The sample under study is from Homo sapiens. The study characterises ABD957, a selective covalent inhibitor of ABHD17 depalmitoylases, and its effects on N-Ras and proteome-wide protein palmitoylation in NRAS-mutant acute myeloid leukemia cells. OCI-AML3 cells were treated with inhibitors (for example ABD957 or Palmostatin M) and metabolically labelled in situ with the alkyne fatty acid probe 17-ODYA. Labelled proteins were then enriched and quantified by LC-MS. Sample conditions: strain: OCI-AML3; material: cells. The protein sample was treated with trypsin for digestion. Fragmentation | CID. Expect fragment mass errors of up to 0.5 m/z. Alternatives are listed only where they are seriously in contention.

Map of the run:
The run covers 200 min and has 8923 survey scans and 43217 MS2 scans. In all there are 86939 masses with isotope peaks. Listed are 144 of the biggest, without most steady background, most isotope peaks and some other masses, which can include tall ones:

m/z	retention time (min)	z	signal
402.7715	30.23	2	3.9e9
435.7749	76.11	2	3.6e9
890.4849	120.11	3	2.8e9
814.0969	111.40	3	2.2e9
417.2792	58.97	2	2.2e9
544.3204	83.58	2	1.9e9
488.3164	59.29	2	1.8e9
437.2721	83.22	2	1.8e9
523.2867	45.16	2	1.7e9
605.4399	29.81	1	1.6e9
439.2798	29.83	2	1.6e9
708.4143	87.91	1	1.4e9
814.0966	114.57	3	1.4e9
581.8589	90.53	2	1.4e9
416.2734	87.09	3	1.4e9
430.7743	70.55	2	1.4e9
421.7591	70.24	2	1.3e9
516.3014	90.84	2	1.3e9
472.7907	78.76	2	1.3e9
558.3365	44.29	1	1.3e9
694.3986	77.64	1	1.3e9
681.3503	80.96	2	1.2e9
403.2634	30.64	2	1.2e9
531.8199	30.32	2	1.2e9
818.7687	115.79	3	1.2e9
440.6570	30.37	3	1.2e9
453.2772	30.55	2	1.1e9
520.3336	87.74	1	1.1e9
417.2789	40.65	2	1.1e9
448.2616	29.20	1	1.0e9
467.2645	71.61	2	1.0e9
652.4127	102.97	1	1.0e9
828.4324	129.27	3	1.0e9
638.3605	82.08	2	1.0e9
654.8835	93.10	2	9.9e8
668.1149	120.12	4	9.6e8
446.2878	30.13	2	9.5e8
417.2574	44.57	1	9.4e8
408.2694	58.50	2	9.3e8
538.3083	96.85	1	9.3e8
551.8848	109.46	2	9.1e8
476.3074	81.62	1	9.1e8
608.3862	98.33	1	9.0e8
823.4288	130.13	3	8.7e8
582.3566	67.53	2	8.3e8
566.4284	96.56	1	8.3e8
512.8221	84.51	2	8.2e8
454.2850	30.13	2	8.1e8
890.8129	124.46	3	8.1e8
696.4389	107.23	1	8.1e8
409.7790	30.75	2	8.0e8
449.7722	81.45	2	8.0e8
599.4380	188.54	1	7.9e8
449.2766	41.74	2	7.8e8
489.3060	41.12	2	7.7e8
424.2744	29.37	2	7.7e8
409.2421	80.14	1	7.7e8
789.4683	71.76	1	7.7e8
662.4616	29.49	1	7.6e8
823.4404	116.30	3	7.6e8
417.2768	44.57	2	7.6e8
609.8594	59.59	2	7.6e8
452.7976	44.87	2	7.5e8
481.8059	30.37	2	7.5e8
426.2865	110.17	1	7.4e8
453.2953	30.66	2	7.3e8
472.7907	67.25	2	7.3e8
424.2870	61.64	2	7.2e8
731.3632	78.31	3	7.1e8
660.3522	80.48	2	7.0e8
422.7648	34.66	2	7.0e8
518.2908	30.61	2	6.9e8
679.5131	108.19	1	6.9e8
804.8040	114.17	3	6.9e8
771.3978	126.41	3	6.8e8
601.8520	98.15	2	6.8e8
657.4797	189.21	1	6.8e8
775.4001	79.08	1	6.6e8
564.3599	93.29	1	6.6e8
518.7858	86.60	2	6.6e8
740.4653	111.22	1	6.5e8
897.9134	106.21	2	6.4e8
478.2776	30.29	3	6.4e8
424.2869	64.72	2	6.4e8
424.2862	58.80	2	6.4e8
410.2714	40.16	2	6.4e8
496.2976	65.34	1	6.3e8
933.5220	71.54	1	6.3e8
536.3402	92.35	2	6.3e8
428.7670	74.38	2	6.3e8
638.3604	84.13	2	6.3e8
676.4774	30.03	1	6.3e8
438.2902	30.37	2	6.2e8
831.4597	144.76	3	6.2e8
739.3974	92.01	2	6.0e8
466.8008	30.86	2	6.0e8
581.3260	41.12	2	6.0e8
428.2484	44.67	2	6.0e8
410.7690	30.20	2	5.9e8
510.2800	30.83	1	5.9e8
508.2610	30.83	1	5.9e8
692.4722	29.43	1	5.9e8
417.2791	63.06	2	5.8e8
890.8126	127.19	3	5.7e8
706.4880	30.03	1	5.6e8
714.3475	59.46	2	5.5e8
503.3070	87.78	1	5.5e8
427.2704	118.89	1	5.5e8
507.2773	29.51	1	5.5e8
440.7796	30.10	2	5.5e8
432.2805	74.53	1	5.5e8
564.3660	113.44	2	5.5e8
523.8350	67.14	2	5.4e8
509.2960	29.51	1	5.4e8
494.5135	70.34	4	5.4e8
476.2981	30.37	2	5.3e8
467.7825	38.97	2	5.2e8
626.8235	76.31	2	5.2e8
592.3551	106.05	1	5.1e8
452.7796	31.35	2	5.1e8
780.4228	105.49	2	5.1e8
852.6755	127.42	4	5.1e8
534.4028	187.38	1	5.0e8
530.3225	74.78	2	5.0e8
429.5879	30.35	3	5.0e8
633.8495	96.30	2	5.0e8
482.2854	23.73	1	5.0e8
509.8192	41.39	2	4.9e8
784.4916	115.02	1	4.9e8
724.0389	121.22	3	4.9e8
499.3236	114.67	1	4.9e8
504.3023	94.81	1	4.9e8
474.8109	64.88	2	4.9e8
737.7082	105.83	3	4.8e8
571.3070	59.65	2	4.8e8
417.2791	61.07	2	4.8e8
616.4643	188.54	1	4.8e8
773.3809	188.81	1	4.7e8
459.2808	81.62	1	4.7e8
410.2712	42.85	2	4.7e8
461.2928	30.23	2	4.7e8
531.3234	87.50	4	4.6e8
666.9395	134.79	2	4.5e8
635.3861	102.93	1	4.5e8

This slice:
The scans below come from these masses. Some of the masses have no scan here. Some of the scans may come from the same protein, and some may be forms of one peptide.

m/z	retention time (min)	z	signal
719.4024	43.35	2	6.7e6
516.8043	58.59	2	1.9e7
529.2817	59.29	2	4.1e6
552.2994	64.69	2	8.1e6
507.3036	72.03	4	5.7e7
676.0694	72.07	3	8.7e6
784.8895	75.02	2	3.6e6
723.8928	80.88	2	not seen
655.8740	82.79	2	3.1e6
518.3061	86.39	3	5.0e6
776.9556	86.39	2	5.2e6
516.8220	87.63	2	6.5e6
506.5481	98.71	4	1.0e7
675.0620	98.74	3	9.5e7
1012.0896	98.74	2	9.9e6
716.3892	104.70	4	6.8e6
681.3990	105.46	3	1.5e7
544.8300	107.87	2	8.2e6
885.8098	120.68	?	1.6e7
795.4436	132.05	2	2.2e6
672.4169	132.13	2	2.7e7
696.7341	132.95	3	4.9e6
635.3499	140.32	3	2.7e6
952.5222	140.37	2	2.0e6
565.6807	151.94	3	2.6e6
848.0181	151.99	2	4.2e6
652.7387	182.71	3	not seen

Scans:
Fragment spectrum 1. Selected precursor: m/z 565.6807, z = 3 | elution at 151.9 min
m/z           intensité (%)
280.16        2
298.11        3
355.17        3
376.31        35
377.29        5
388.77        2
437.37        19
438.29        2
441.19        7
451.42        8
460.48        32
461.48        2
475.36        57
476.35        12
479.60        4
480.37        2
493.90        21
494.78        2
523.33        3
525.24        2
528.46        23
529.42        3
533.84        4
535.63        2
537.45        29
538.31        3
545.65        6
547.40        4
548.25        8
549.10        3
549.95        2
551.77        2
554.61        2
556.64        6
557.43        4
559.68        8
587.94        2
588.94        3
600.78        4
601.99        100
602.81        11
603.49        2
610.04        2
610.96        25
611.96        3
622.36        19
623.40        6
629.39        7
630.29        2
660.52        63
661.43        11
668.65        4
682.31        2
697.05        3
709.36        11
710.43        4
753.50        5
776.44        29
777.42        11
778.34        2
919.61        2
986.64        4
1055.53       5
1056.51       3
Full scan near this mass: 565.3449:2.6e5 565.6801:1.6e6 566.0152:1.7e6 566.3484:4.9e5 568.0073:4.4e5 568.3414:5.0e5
What each peak is:
ion	m/z
y1	376.31
y2	475.36
y3	622.36
y4	709.36
y6	919.61
y6++	460.48
y7++	533.84
b5	629.39
b6	776.44
b6++	388.77
b7++	437.37
b8	986.64
b8++	493.90
b9++	537.45
b10++	610.96
b11++	660.52
y6-H2O++	451.42
b9-H2O++	528.46
b10-H2O++	601.99
y1 isotope	377.29
y2 isotope	476.35
y3 isotope	623.40
b5 isotope	630.29
y4 isotope	710.43
b6 isotope	777.42
Peptide call: [TMT6plex]-GATGIFPLSFVK[TMT6plex]
ID confidence: 0.99
Protein: Neutrophil cytosol factor 4 (NCF4, Q15080)

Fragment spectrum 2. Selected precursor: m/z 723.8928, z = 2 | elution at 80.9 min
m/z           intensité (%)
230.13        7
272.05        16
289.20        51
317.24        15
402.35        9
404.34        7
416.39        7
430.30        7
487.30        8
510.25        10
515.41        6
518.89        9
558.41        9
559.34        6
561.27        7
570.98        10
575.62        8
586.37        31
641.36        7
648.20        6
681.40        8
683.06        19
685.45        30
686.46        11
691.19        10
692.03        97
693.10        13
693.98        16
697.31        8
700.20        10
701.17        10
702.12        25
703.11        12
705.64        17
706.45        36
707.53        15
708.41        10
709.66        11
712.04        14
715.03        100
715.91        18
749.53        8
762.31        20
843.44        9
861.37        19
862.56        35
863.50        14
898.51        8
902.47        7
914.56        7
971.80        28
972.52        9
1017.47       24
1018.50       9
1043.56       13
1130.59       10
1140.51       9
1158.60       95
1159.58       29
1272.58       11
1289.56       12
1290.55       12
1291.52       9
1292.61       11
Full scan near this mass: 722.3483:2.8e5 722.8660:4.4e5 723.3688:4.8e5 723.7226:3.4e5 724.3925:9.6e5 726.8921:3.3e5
What each peak is:
ion	m/z
y3	404.34
y7	762.31
y8	861.37
y10	1017.47
y11	1130.59
b1	317.24
b2	430.30
b3	487.30
b4	586.37
b5	685.45
b7	843.44
b8	914.56
b9	1043.56
b10	1158.60
b11	1272.58
b10-H2O	1140.51
a2	402.35
a4	558.41
y2 or a1	289.20
precursor-H2O++	715.03
b5 isotope	686.46
y10 isotope	1018.50
b10 isotope	1159.58
Peptide call: [TMT6plex]-SIGVVGTAEDNR
ID confidence: 0.99
Protein: D-dopachrome decarboxylase (DDT, P30046) (or a close relative)

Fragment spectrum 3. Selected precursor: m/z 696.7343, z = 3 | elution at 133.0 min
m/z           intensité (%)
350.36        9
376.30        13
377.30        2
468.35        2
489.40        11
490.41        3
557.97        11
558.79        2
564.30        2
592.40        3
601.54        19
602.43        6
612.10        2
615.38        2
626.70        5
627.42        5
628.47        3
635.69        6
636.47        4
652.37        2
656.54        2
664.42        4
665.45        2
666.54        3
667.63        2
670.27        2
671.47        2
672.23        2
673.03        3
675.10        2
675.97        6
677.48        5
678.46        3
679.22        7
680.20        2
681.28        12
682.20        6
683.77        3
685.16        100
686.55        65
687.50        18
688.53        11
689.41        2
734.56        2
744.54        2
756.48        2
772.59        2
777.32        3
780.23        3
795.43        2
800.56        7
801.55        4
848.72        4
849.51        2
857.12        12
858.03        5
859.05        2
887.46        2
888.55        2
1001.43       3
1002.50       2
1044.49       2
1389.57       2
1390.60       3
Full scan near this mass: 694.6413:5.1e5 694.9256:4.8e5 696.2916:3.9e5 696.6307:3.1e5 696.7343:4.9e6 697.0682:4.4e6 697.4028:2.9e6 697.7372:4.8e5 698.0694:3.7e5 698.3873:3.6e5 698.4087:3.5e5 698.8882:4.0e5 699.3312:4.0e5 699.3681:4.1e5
What each peak is:
ion	m/z
y1	376.30
y2	489.40
y4++	350.36
y6	887.46
y10++	666.54
b7	1001.43
b8++	557.97
b9++	601.54
b11	1389.57
b14++	857.12
b11-H2O++	686.55
y1 isotope	377.30
y2 isotope	490.41
b7 isotope	1002.50
Peptide call: [TMT6plex]-DIAVEEDLSSTPLLK[TMT6plex]
ID confidence: 0.99
Protein: Neutrophil cytosol factor 4 (NCF4, Q15080)

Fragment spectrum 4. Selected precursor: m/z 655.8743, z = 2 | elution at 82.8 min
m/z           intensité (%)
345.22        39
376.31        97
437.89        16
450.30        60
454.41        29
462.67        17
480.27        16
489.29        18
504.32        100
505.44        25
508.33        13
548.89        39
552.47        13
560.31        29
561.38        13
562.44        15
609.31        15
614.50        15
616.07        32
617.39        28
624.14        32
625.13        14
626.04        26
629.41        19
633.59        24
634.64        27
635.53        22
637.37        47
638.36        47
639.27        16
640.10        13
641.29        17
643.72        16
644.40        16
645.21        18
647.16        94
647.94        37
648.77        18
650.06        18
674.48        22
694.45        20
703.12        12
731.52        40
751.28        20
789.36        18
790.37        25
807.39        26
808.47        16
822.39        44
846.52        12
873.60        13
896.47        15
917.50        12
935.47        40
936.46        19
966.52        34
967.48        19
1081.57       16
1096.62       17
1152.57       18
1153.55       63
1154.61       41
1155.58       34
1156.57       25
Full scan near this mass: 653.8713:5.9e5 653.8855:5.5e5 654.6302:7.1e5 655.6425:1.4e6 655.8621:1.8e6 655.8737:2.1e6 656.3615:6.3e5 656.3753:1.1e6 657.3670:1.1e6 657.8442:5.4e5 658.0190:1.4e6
What each peak is:
ion	m/z
y1	376.31
y2	489.29
y3	560.31
y4	674.48
y6	966.52
b1	345.22
b2	508.33
b3	637.37
b4	751.28
b5	822.39
b6	935.47
b6-H2O	917.50
a2	480.27
a3	609.31
precursor-H2O++	647.16
y3 isotope	561.38
b6 isotope	936.46
y6 isotope	967.48
Peptide call: [TMT6plex]-DYENAIK[TMT6plex]
ID confidence: 0.99
Protein: Serine/threonine-protein phosphatase 5 (PPP5C, P53041)

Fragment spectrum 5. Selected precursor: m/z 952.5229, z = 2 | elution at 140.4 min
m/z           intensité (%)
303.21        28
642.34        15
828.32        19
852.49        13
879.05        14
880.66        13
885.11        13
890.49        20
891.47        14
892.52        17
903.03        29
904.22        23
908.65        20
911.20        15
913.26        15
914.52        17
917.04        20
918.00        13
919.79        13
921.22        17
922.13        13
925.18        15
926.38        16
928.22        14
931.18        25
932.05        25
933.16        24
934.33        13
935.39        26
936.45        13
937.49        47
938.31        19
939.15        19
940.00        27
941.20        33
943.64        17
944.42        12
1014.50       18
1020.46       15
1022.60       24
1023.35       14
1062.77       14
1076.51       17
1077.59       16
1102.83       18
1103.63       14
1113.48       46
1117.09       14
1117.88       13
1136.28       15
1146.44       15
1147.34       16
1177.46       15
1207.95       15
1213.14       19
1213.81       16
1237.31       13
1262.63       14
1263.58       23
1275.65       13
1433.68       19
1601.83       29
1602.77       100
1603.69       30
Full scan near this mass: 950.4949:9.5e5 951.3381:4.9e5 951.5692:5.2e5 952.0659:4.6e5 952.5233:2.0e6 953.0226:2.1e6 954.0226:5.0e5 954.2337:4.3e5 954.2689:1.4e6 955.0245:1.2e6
What each peak is:
ion	m/z
y2	303.21
y7	890.49
y9	1076.51
y11	1262.63
b4	642.34
b6	828.32
b8	1014.50
b13	1601.83
precursor-H2O++	943.64
y7 isotope	891.47
Peptide call: [TMT6plex]-LEGIGEGEFLVLDQR
ID confidence: 0.90
Protein: Neurensin-2 (NRSN2, Q9GZP1)

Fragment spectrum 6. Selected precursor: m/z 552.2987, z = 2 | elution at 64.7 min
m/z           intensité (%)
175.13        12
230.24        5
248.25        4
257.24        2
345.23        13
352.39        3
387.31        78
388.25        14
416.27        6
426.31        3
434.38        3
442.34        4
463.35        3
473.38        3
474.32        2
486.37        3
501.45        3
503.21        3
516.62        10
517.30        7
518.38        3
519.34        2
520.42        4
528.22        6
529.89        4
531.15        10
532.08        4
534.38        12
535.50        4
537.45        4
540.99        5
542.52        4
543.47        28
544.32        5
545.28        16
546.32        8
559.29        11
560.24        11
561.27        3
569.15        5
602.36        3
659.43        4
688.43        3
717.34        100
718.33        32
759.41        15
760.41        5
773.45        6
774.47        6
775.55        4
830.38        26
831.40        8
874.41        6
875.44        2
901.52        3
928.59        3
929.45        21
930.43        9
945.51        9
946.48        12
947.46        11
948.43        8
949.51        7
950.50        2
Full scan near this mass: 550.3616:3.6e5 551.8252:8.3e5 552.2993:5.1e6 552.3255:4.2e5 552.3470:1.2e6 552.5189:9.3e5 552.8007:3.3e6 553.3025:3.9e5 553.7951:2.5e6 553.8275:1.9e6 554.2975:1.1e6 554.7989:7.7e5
What each peak is:
ion	m/z
y1	175.13
y3	387.31
y5	559.29
y6	688.43
y7	759.41
b1	345.23
b2	416.27
b3	545.28
b4	602.36
b5	717.34
b6	830.38
b7	929.45
y2-NH3	257.24
a3	517.30
a7	901.52
precursor-H2O++	543.47
b5 isotope	718.33
y7 isotope	760.41
b6 isotope	831.40
b7 isotope	930.43
Peptide call: [TMT6plex]-DAEGDLVR
ID confidence: 0.99
Protein: Neutrophil cytosol factor 4 (NCF4, Q15080)

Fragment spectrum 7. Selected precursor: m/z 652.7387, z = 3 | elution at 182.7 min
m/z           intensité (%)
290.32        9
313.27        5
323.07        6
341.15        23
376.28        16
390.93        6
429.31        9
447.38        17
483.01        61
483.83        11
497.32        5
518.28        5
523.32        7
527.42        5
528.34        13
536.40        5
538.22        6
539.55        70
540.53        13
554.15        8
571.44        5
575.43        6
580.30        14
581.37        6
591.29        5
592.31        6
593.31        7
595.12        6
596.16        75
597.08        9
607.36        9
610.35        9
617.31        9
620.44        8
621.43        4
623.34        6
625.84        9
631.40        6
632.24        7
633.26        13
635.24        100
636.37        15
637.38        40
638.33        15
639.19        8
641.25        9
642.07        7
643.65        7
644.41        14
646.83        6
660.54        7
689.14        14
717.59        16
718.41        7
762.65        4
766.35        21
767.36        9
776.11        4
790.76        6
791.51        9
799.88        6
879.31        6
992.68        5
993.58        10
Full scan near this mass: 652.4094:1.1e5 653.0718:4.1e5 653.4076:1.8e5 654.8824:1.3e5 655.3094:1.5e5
What each peak is:
ion	m/z
y1	376.28
y2	523.32
y3	580.30
y4	637.38
y5	766.35
y7	992.68
b3	497.32
b4	610.35
b7++	447.38
b8++	483.01
b9++	539.55
b10++	596.16
b11++	660.54
b12++	689.14
b13++	717.59
b4-H2O	592.31
y3 isotope	581.37
y4 isotope	638.33
y5 isotope	767.36
Peptide call: [TMT6plex]-APVLVALALIEGGM[Oxidation]K[TMT6plex]
ID confidence: 0.90
Protein: Protein tyrosine phosphatase type IVA 1 (PTP4A1, Q93096)

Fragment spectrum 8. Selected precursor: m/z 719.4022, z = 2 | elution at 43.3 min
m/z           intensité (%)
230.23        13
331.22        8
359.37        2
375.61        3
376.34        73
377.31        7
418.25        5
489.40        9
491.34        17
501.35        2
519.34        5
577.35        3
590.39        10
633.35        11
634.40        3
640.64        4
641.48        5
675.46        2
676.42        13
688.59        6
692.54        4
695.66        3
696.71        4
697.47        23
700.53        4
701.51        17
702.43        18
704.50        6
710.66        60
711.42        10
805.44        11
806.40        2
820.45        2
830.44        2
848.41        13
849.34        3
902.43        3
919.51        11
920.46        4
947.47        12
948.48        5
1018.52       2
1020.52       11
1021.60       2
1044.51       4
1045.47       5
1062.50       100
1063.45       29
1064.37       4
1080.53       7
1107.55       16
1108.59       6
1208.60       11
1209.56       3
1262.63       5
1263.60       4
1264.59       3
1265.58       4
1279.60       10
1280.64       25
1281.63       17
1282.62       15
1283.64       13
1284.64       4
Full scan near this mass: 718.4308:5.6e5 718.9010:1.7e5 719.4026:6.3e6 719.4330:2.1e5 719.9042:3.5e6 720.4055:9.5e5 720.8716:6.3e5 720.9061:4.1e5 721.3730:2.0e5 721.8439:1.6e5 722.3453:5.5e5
What each peak is:
ion	m/z
y1	376.34
y3	590.39
y5	805.44
y6	919.51
y7	1020.52
y8	1107.55
b1	331.22
b2	418.25
b3	519.34
b4	633.35
b6	848.41
b7	947.47
b8	1062.50
y4-H2O	700.53
y6-NH3	902.43
b3-H2O	501.35
b5-H2O	702.43
b6-H2O	830.44
b8-H2O	1044.51
b8-NH3	1045.47
a6	820.45
y2 or a3	491.34
precursor-H2O++	710.66
y1 isotope	377.31
b4 isotope	634.40
y5 isotope	806.40
b6 isotope	849.34
y6 isotope	920.46
b7 isotope	948.48
y7 isotope	1021.60
b8 isotope	1063.45
y8 isotope	1108.59
Peptide call: [TMT6plex]-TSTNSQVDK[TMT6plex]
ID confidence: 0.99
Protein: Serine incorporator 3 (SERINC3, Q13530)

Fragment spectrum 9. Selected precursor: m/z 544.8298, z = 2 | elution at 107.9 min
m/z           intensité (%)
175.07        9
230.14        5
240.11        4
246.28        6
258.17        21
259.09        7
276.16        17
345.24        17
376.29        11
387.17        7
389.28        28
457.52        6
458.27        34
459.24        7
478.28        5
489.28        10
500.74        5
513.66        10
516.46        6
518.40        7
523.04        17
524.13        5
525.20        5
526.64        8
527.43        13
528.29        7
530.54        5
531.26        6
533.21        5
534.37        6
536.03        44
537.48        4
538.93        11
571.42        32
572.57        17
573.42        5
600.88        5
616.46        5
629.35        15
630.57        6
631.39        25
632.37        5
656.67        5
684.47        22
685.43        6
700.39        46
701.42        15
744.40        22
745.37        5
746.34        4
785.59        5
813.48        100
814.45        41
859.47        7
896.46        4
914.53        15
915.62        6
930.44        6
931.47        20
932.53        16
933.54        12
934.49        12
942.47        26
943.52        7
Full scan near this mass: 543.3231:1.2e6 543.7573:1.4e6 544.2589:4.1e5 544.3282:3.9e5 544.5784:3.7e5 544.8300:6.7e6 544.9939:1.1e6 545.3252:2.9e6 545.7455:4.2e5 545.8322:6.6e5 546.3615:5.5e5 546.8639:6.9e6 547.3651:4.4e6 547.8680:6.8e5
What each peak is:
ion	m/z
y1	175.07
y2	276.16
y3	389.28
y4	518.40
y5	631.39
y6	744.40
b1	345.24
b2	458.27
b3	571.42
b4	700.39
b5	813.48
b6	914.53
y2-H2O	258.17
b6-H2O	896.46
precursor-H2O++	536.03
b2 isotope	459.24
y5 isotope	632.37
b4 isotope	701.42
y6 isotope	745.37
b5 isotope	814.45
b6 isotope	915.62
Peptide call: [TMT6plex]-DLLELTR
ID confidence: 0.99
Protein: Neutrophil cytosol factor 4 (NCF4, Q15080)

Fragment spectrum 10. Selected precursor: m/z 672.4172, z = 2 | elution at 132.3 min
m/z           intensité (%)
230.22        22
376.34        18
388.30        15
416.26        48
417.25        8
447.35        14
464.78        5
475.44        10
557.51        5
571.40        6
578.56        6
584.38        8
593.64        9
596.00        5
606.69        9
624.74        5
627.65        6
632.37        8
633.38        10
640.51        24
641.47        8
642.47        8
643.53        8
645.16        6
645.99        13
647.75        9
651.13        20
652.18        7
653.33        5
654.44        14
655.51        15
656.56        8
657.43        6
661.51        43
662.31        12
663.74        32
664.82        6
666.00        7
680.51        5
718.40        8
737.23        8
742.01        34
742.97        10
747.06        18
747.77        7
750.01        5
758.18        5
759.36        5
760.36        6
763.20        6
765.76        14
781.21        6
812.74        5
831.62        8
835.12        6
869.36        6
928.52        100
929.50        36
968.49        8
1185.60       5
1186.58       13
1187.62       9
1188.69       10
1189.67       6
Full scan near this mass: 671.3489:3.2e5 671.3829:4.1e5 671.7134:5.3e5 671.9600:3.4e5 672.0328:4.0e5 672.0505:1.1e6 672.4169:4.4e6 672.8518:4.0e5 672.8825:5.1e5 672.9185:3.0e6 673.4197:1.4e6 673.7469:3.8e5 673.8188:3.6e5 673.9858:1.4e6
What each peak is:
ion	m/z
y1	376.34
y2	475.44
y3	661.51
y5	831.62
y6	928.52
y6++	464.78
b1	416.26
b3	584.38
b6	968.49
a1	388.30
a4	655.51
precursor-H2O++	663.74
b1 isotope	417.25
y6 isotope	929.50
Peptide call: [TMT6plex]-WPAVWVK[TMT6plex]
ID confidence: 0.99
Protein: Serine incorporator 3 (SERINC3, Q13530)

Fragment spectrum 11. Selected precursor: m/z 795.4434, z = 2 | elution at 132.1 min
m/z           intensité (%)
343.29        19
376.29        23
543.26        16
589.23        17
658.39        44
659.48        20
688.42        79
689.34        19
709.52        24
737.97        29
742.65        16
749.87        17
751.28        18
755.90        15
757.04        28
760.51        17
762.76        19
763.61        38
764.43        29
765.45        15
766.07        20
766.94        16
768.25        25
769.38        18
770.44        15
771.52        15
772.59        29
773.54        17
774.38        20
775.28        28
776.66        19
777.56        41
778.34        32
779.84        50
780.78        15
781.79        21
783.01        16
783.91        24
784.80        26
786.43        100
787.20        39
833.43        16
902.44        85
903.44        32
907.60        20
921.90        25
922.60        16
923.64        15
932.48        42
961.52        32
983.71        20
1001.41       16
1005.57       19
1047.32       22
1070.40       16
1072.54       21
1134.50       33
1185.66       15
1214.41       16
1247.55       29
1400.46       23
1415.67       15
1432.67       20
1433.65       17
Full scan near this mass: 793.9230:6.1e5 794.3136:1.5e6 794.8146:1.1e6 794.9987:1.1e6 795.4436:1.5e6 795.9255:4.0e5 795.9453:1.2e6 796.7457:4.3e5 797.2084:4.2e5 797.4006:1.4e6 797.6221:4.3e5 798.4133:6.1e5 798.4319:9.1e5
What each peak is:
ion	m/z
y5	589.23
y6	688.42
y8	932.48
y10	1134.50
y11	1247.55
b1	343.29
b3	543.26
b4	658.39
b6	902.44
b7	1001.41
b8	1072.54
b9	1185.66
b11	1415.67
precursor-H2O++	786.43
b4 isotope	659.48
y6 isotope	689.34
b6 isotope	903.44
Peptide call: [TMT6plex]-LLSDEDVALMVR
ID confidence: 0.99
Protein: Neutrophil cytosol factor 4 (NCF4, Q15080)

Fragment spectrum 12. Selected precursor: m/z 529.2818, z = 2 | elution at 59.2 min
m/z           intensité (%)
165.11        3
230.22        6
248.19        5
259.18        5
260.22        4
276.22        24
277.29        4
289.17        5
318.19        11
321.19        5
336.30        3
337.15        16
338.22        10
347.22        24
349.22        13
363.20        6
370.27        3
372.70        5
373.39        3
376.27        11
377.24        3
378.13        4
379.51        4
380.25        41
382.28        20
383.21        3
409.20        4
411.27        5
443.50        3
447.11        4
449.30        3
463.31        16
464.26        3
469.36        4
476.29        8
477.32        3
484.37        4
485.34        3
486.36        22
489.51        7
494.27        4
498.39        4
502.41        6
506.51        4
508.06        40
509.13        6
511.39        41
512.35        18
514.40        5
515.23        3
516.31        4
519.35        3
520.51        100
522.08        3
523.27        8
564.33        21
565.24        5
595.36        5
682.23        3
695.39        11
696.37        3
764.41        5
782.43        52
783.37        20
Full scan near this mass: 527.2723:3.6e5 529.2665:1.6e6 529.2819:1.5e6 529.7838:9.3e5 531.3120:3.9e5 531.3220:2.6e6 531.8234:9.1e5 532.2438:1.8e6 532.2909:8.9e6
What each peak is:
ion	m/z
y1	376.27
y2	463.31
y3	564.33
y4	695.39
y5	782.43
b2	276.22
b3	363.20
b4	494.27
b5	595.36
b6	682.23
y5-H2O	764.41
b2-NH3	259.18
b4-H2O	476.29
a2	248.19
precursor-H2O++	520.51
y1 isotope	377.24
y2 isotope	464.26
b4-H2O isotope	477.32
y3 isotope	565.24
y4 isotope	696.37
y5 isotope	783.37
Peptide call: FQSMTSK[TMT6plex]
ID confidence: 0.95
Protein: Serine incorporator 3 (SERINC3, Q13530)

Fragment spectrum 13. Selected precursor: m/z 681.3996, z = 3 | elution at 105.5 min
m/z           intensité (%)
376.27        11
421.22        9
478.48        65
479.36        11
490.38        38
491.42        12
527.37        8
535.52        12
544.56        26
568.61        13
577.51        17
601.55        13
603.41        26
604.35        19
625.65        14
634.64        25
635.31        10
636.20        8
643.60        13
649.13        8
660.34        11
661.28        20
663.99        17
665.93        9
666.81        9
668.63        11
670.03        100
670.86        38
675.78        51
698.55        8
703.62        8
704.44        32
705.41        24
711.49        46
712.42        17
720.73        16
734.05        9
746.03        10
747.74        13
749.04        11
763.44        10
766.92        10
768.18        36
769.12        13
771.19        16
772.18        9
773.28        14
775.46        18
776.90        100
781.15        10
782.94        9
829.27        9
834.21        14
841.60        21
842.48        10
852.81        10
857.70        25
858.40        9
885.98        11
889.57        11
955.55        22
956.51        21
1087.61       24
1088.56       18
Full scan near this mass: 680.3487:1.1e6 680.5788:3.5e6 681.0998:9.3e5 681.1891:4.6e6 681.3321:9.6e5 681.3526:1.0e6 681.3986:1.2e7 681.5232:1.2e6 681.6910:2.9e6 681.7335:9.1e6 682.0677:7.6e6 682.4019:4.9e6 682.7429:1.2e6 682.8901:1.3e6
What each peak is:
ion	m/z
y1	376.27
y5	775.46
y6	889.57
y8	1087.61
y8++	544.56
y9++	601.55
b5	841.60
b5++	421.22
b6	955.55
b6++	478.48
b8++	577.51
b9++	634.64
b13++	834.21
y2 or b2	490.38
y3 or b3	603.41
y10++ or b10++	670.03
y4 or b4	704.44
b11-H2O++ or y11-H2O++	711.49
y11++ or b11++	720.73
b12-H2O++ or y12-H2O++	768.18
y12++ or b12++	776.90
precursor-H2O+++	675.78
b5 isotope	842.48
y8 isotope	1088.56
Peptide call: [TMT6plex]-FLITHNPTNATLNK[TMT6plex]
ID confidence: 0.99
Protein: Protein tyrosine phosphatase type IVA 1 (PTP4A1, Q93096) (or a close relative)

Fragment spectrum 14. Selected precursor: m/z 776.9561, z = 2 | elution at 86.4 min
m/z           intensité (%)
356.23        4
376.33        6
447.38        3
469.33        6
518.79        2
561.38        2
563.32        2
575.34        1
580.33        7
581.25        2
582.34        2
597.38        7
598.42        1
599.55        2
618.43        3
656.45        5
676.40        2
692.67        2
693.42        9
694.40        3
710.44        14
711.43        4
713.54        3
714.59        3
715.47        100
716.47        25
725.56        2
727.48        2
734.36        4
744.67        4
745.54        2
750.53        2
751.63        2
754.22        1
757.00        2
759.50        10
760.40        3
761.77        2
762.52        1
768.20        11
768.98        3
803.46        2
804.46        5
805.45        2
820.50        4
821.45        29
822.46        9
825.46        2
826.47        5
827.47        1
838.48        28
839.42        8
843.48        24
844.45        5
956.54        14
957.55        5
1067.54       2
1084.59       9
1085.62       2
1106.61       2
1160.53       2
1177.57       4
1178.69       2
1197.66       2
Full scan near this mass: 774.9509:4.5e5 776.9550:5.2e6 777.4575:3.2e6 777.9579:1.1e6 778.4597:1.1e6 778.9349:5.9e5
What each peak is:
ion	m/z
y1	376.33
y2	447.38
y3	561.38
y4	618.43
y5	715.47
y6	843.48
y7	956.54
y8	1084.59
y10++	656.45
b3	356.23
b4	469.33
b5	597.38
b6	710.44
b7	838.48
b10	1106.61
b11	1177.57
y6-H2O	825.46
y6-NH3	826.47
b5-NH3	580.33
b6-NH3	693.42
b7-H2O	820.50
b7-NH3	821.45
precursor-H2O++	768.20
b5-NH3 isotope	581.25
b5 isotope	598.42
b6-NH3 isotope	694.40
b6 isotope	711.43
y5 isotope	716.47
b7-NH3 isotope	822.46
y6-NH3 isotope	827.47
b7 isotope	839.42
y6 isotope	844.45
y7 isotope	957.55
y8 isotope	1085.62
b11 isotope	1178.69
Peptide call: LQNLQLQPGNAK[TMT6plex]
ID confidence: 0.99
Protein: Sterol carrier protein 2 (SCP2, P22307)

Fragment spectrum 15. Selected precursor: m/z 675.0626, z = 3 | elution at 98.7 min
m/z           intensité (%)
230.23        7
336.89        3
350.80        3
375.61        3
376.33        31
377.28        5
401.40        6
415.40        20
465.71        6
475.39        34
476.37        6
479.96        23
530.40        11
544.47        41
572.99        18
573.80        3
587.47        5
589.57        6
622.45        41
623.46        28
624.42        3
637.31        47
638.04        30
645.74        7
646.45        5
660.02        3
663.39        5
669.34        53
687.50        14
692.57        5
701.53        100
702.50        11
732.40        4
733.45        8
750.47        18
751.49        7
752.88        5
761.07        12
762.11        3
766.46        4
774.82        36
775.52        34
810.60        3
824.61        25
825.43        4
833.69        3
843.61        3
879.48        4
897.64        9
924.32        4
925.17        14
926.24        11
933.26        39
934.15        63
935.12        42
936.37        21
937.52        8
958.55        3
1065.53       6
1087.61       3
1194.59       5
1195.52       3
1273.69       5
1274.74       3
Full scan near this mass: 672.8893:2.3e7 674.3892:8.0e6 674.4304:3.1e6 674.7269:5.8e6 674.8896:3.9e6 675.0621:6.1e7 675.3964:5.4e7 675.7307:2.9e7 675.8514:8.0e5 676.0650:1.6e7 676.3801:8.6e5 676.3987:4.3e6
What each peak is:
ion	m/z
y1	376.33
y2	475.39
y3	622.45
y4	750.47
y5	879.48
y7	1065.53
y8	1194.59
b1	587.47
b2++	350.80
b3++	415.40
b4	958.55
b4++	479.96
b5	1087.61
b5++	544.47
b6++	572.99
b7	1273.69
b7++	637.31
b8++	701.53
b9++	774.82
b10++	824.61
y4-H2O	732.40
y4-NH3	733.45
precursor-H2O+++	669.34
y1 isotope	377.28
y2 isotope	476.37
y4 isotope	751.49
y8 isotope	1195.52
b7 isotope	1274.74
Peptide call: [TMT6plex]-K[TMT6plex]LEEEGEQFVK[TMT6plex]
ID confidence: 0.99
Protein: Sterol carrier protein 2 (SCP2, P22307)

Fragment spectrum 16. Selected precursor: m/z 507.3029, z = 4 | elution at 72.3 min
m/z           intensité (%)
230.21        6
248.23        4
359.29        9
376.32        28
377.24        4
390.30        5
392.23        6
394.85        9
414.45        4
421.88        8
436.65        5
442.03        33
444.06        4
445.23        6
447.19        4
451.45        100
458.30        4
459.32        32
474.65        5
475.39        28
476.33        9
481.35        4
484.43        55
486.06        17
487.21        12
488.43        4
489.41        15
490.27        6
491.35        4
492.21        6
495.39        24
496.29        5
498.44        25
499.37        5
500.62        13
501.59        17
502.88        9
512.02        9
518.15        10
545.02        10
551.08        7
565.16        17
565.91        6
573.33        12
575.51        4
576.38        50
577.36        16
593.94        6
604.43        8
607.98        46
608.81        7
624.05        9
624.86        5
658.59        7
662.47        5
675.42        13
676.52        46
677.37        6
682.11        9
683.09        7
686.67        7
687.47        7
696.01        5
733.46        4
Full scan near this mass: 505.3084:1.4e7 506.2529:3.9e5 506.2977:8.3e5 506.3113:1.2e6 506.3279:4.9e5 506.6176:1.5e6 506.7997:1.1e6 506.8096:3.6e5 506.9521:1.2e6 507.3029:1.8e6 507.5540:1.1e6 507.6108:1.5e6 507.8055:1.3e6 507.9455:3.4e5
What each peak is:
ion	m/z
y1	376.32
y2	475.39
y3	576.38
y4	675.42
y6++	442.03
b1	359.29
b5++	495.39
b8++	607.98
b9++	676.52
b9+++	451.45
b10+++	484.43
precursor-H2O++++	502.88
y1 isotope	377.24
y2 isotope	476.33
y3 isotope	577.36
Peptide call: [TMT6plex]-EESGK[TMT6plex]PGAHVTVK[TMT6plex]
ID confidence: 0.90
Other possibilities: [TMT6plex]-FRAALRDYETVVK[TMT6plex] (confidence 0.05)
Different peptides fit this precursor.
Protein: Heterogeneous nuclear ribonucleoproteins A2/B1 (HNRNPA2B1, P22626)

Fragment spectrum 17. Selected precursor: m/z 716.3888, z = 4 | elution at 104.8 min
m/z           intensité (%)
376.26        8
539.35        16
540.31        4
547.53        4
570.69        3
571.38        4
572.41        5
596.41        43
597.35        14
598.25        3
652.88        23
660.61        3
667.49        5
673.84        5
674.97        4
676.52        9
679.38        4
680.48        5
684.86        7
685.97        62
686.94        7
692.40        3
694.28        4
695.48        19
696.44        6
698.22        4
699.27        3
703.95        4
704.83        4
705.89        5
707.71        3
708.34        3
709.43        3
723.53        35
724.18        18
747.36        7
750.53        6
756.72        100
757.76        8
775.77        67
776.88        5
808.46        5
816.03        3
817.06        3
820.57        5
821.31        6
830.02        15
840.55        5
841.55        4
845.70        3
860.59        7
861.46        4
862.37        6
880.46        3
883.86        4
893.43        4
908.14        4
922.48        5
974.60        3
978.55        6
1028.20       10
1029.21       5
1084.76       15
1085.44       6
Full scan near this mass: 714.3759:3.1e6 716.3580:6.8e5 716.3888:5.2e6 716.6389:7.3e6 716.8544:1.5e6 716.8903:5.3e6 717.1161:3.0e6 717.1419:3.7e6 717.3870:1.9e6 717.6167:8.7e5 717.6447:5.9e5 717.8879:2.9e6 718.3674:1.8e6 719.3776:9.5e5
What each peak is:
ion	m/z
y1	376.26
y2	539.35
y3	596.41
y4	695.48
y5	808.46
b4	680.48
b13+++	652.88
b14++	1028.20
b14+++	685.97
b15++	1084.76
b15+++	723.53
b16+++	756.72
b17+++	775.77
b18+++	830.02
y2 isotope	540.31
y3 isotope	597.35
y4 isotope	696.44
Peptide call: [TMT6plex]-IHEADINADK[TMT6plex]DC[Carbamidomethyl]DVLVGYK[TMT6plex]
ID confidence: 0.99
Protein: Serine incorporator 3 (SERINC3, Q13530)

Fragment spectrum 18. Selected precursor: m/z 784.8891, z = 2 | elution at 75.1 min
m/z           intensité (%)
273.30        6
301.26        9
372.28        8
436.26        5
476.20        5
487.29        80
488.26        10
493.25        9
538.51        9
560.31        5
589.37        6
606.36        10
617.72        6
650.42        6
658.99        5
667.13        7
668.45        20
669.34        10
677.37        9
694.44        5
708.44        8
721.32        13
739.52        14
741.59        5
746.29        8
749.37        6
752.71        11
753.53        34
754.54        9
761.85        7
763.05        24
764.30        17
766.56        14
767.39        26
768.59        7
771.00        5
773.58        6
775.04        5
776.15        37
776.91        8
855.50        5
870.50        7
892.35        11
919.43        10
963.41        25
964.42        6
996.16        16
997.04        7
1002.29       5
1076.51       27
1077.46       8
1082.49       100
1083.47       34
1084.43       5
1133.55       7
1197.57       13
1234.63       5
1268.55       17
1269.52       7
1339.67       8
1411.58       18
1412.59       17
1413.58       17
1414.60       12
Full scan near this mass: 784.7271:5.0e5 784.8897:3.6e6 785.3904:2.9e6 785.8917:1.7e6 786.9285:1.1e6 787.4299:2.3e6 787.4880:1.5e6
What each peak is:
ion	m/z
y3	436.26
y4	493.25
y5	606.36
y6	677.37
y8	919.43
y9	1082.49
y10	1197.57
y11	1268.55
b1	301.26
b2	372.28
b3	487.29
b4	650.42
b5	764.30
b6	892.35
b7	963.41
b8	1076.51
b9	1133.55
b10	1234.63
y4-NH3	476.20
y5-NH3	589.37
b5-H2O	746.29
a1	273.30
precursor-H2O++	776.15
b3 isotope	488.26
b7 isotope	964.42
b8 isotope	1077.46
y9 isotope	1083.47
y11 isotope	1269.52
Peptide call: [TMT6plex]-AADYNQALGTC[Carbamidomethyl]R
ID confidence: 0.99
Protein: Neurensin-2 (NRSN2, Q9GZP1)

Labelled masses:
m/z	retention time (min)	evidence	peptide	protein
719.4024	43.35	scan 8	[TMT6plex]-TSTNSQVDK[TMT6plex]	SERINC3
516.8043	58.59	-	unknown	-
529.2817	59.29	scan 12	FQSMTSK[TMT6plex]	SERINC3
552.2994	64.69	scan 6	[TMT6plex]-DAEGDLVR	NCF4
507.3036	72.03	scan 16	[TMT6plex]-EESGK[TMT6plex]PGAHVTVK[TMT6plex]	HNRNPA2B1
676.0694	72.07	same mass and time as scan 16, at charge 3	[TMT6plex]-EESGK[TMT6plex]PGAHVTVK[TMT6plex]	HNRNPA2B1
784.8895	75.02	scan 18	[TMT6plex]-AADYNQALGTC[Carbamidomethyl]R	NRSN2
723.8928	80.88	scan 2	[TMT6plex]-SIGVVGTAEDNR	DDT (or a close relative)
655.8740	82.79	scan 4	[TMT6plex]-DYENAIK[TMT6plex]	PPP5C
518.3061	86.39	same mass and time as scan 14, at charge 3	LQNLQLQPGNAK[TMT6plex]	SCP2
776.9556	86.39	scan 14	LQNLQLQPGNAK[TMT6plex]	SCP2
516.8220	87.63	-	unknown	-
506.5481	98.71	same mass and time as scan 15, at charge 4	[TMT6plex]-K[TMT6plex]LEEEGEQFVK[TMT6plex]	SCP2
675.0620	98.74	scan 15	[TMT6plex]-K[TMT6plex]LEEEGEQFVK[TMT6plex]	SCP2
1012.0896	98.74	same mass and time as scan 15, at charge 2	[TMT6plex]-K[TMT6plex]LEEEGEQFVK[TMT6plex]	SCP2
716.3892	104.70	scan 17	[TMT6plex]-IHEADINADK[TMT6plex]DC[Carbamidomethyl]DVLVGYK[TMT6plex]	SERINC3
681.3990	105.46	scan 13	[TMT6plex]-FLITHNPTNATLNK[TMT6plex]	PTP4A1 (or a close relative)
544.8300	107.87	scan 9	[TMT6plex]-DLLELTR	NCF4
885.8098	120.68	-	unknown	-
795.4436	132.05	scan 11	[TMT6plex]-LLSDEDVALMVR	NCF4
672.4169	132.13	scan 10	[TMT6plex]-WPAVWVK[TMT6plex]	SERINC3
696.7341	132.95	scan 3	[TMT6plex]-DIAVEEDLSSTPLLK[TMT6plex]	NCF4
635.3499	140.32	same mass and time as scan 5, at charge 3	[TMT6plex]-LEGIGEGEFLVLDQR	NRSN2
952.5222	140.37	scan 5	[TMT6plex]-LEGIGEGEFLVLDQR	NRSN2
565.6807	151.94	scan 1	[TMT6plex]-GATGIFPLSFVK[TMT6plex]	NCF4
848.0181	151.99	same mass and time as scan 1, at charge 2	[TMT6plex]-GATGIFPLSFVK[TMT6plex]	NCF4
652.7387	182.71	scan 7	[TMT6plex]-APVLVALALIEGGM[Oxidation]K[TMT6plex]	PTP4A1

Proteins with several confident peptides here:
- Scans 1, 3, 6, 9 and 11: 5 peptides of Neutrophil cytosol factor 4 (NCF4, Q15080). These scans cover residues 214-225, 254-275 and 289-308 of its 339 residues.
- Scans 5 and 18: 2 peptides of Neurensin-2 (NRSN2, Q9GZP1). These scans cover residues 90-116 of its 204 residues.
- Scans 7 and 13: 2 peptides of Protein tyrosine phosphatase type IVA 1 (PTP4A1, Q93096). These scans cover residues 19-32 and 111-125 of its 173 residues. 1 of the peptides could also come from a close relative.
- Scans 8, 10, 12 and 17: 4 peptides of Serine incorporator 3 (SERINC3, Q13530). These scans cover residues 78-96, 355-363 and 433-446 of its 473 residues.
- Scans 14 and 15: 2 peptides of Sterol carrier protein 2 (SCP2, P22307). These scans cover residues 443-453 and 535-546 of its 547 residues.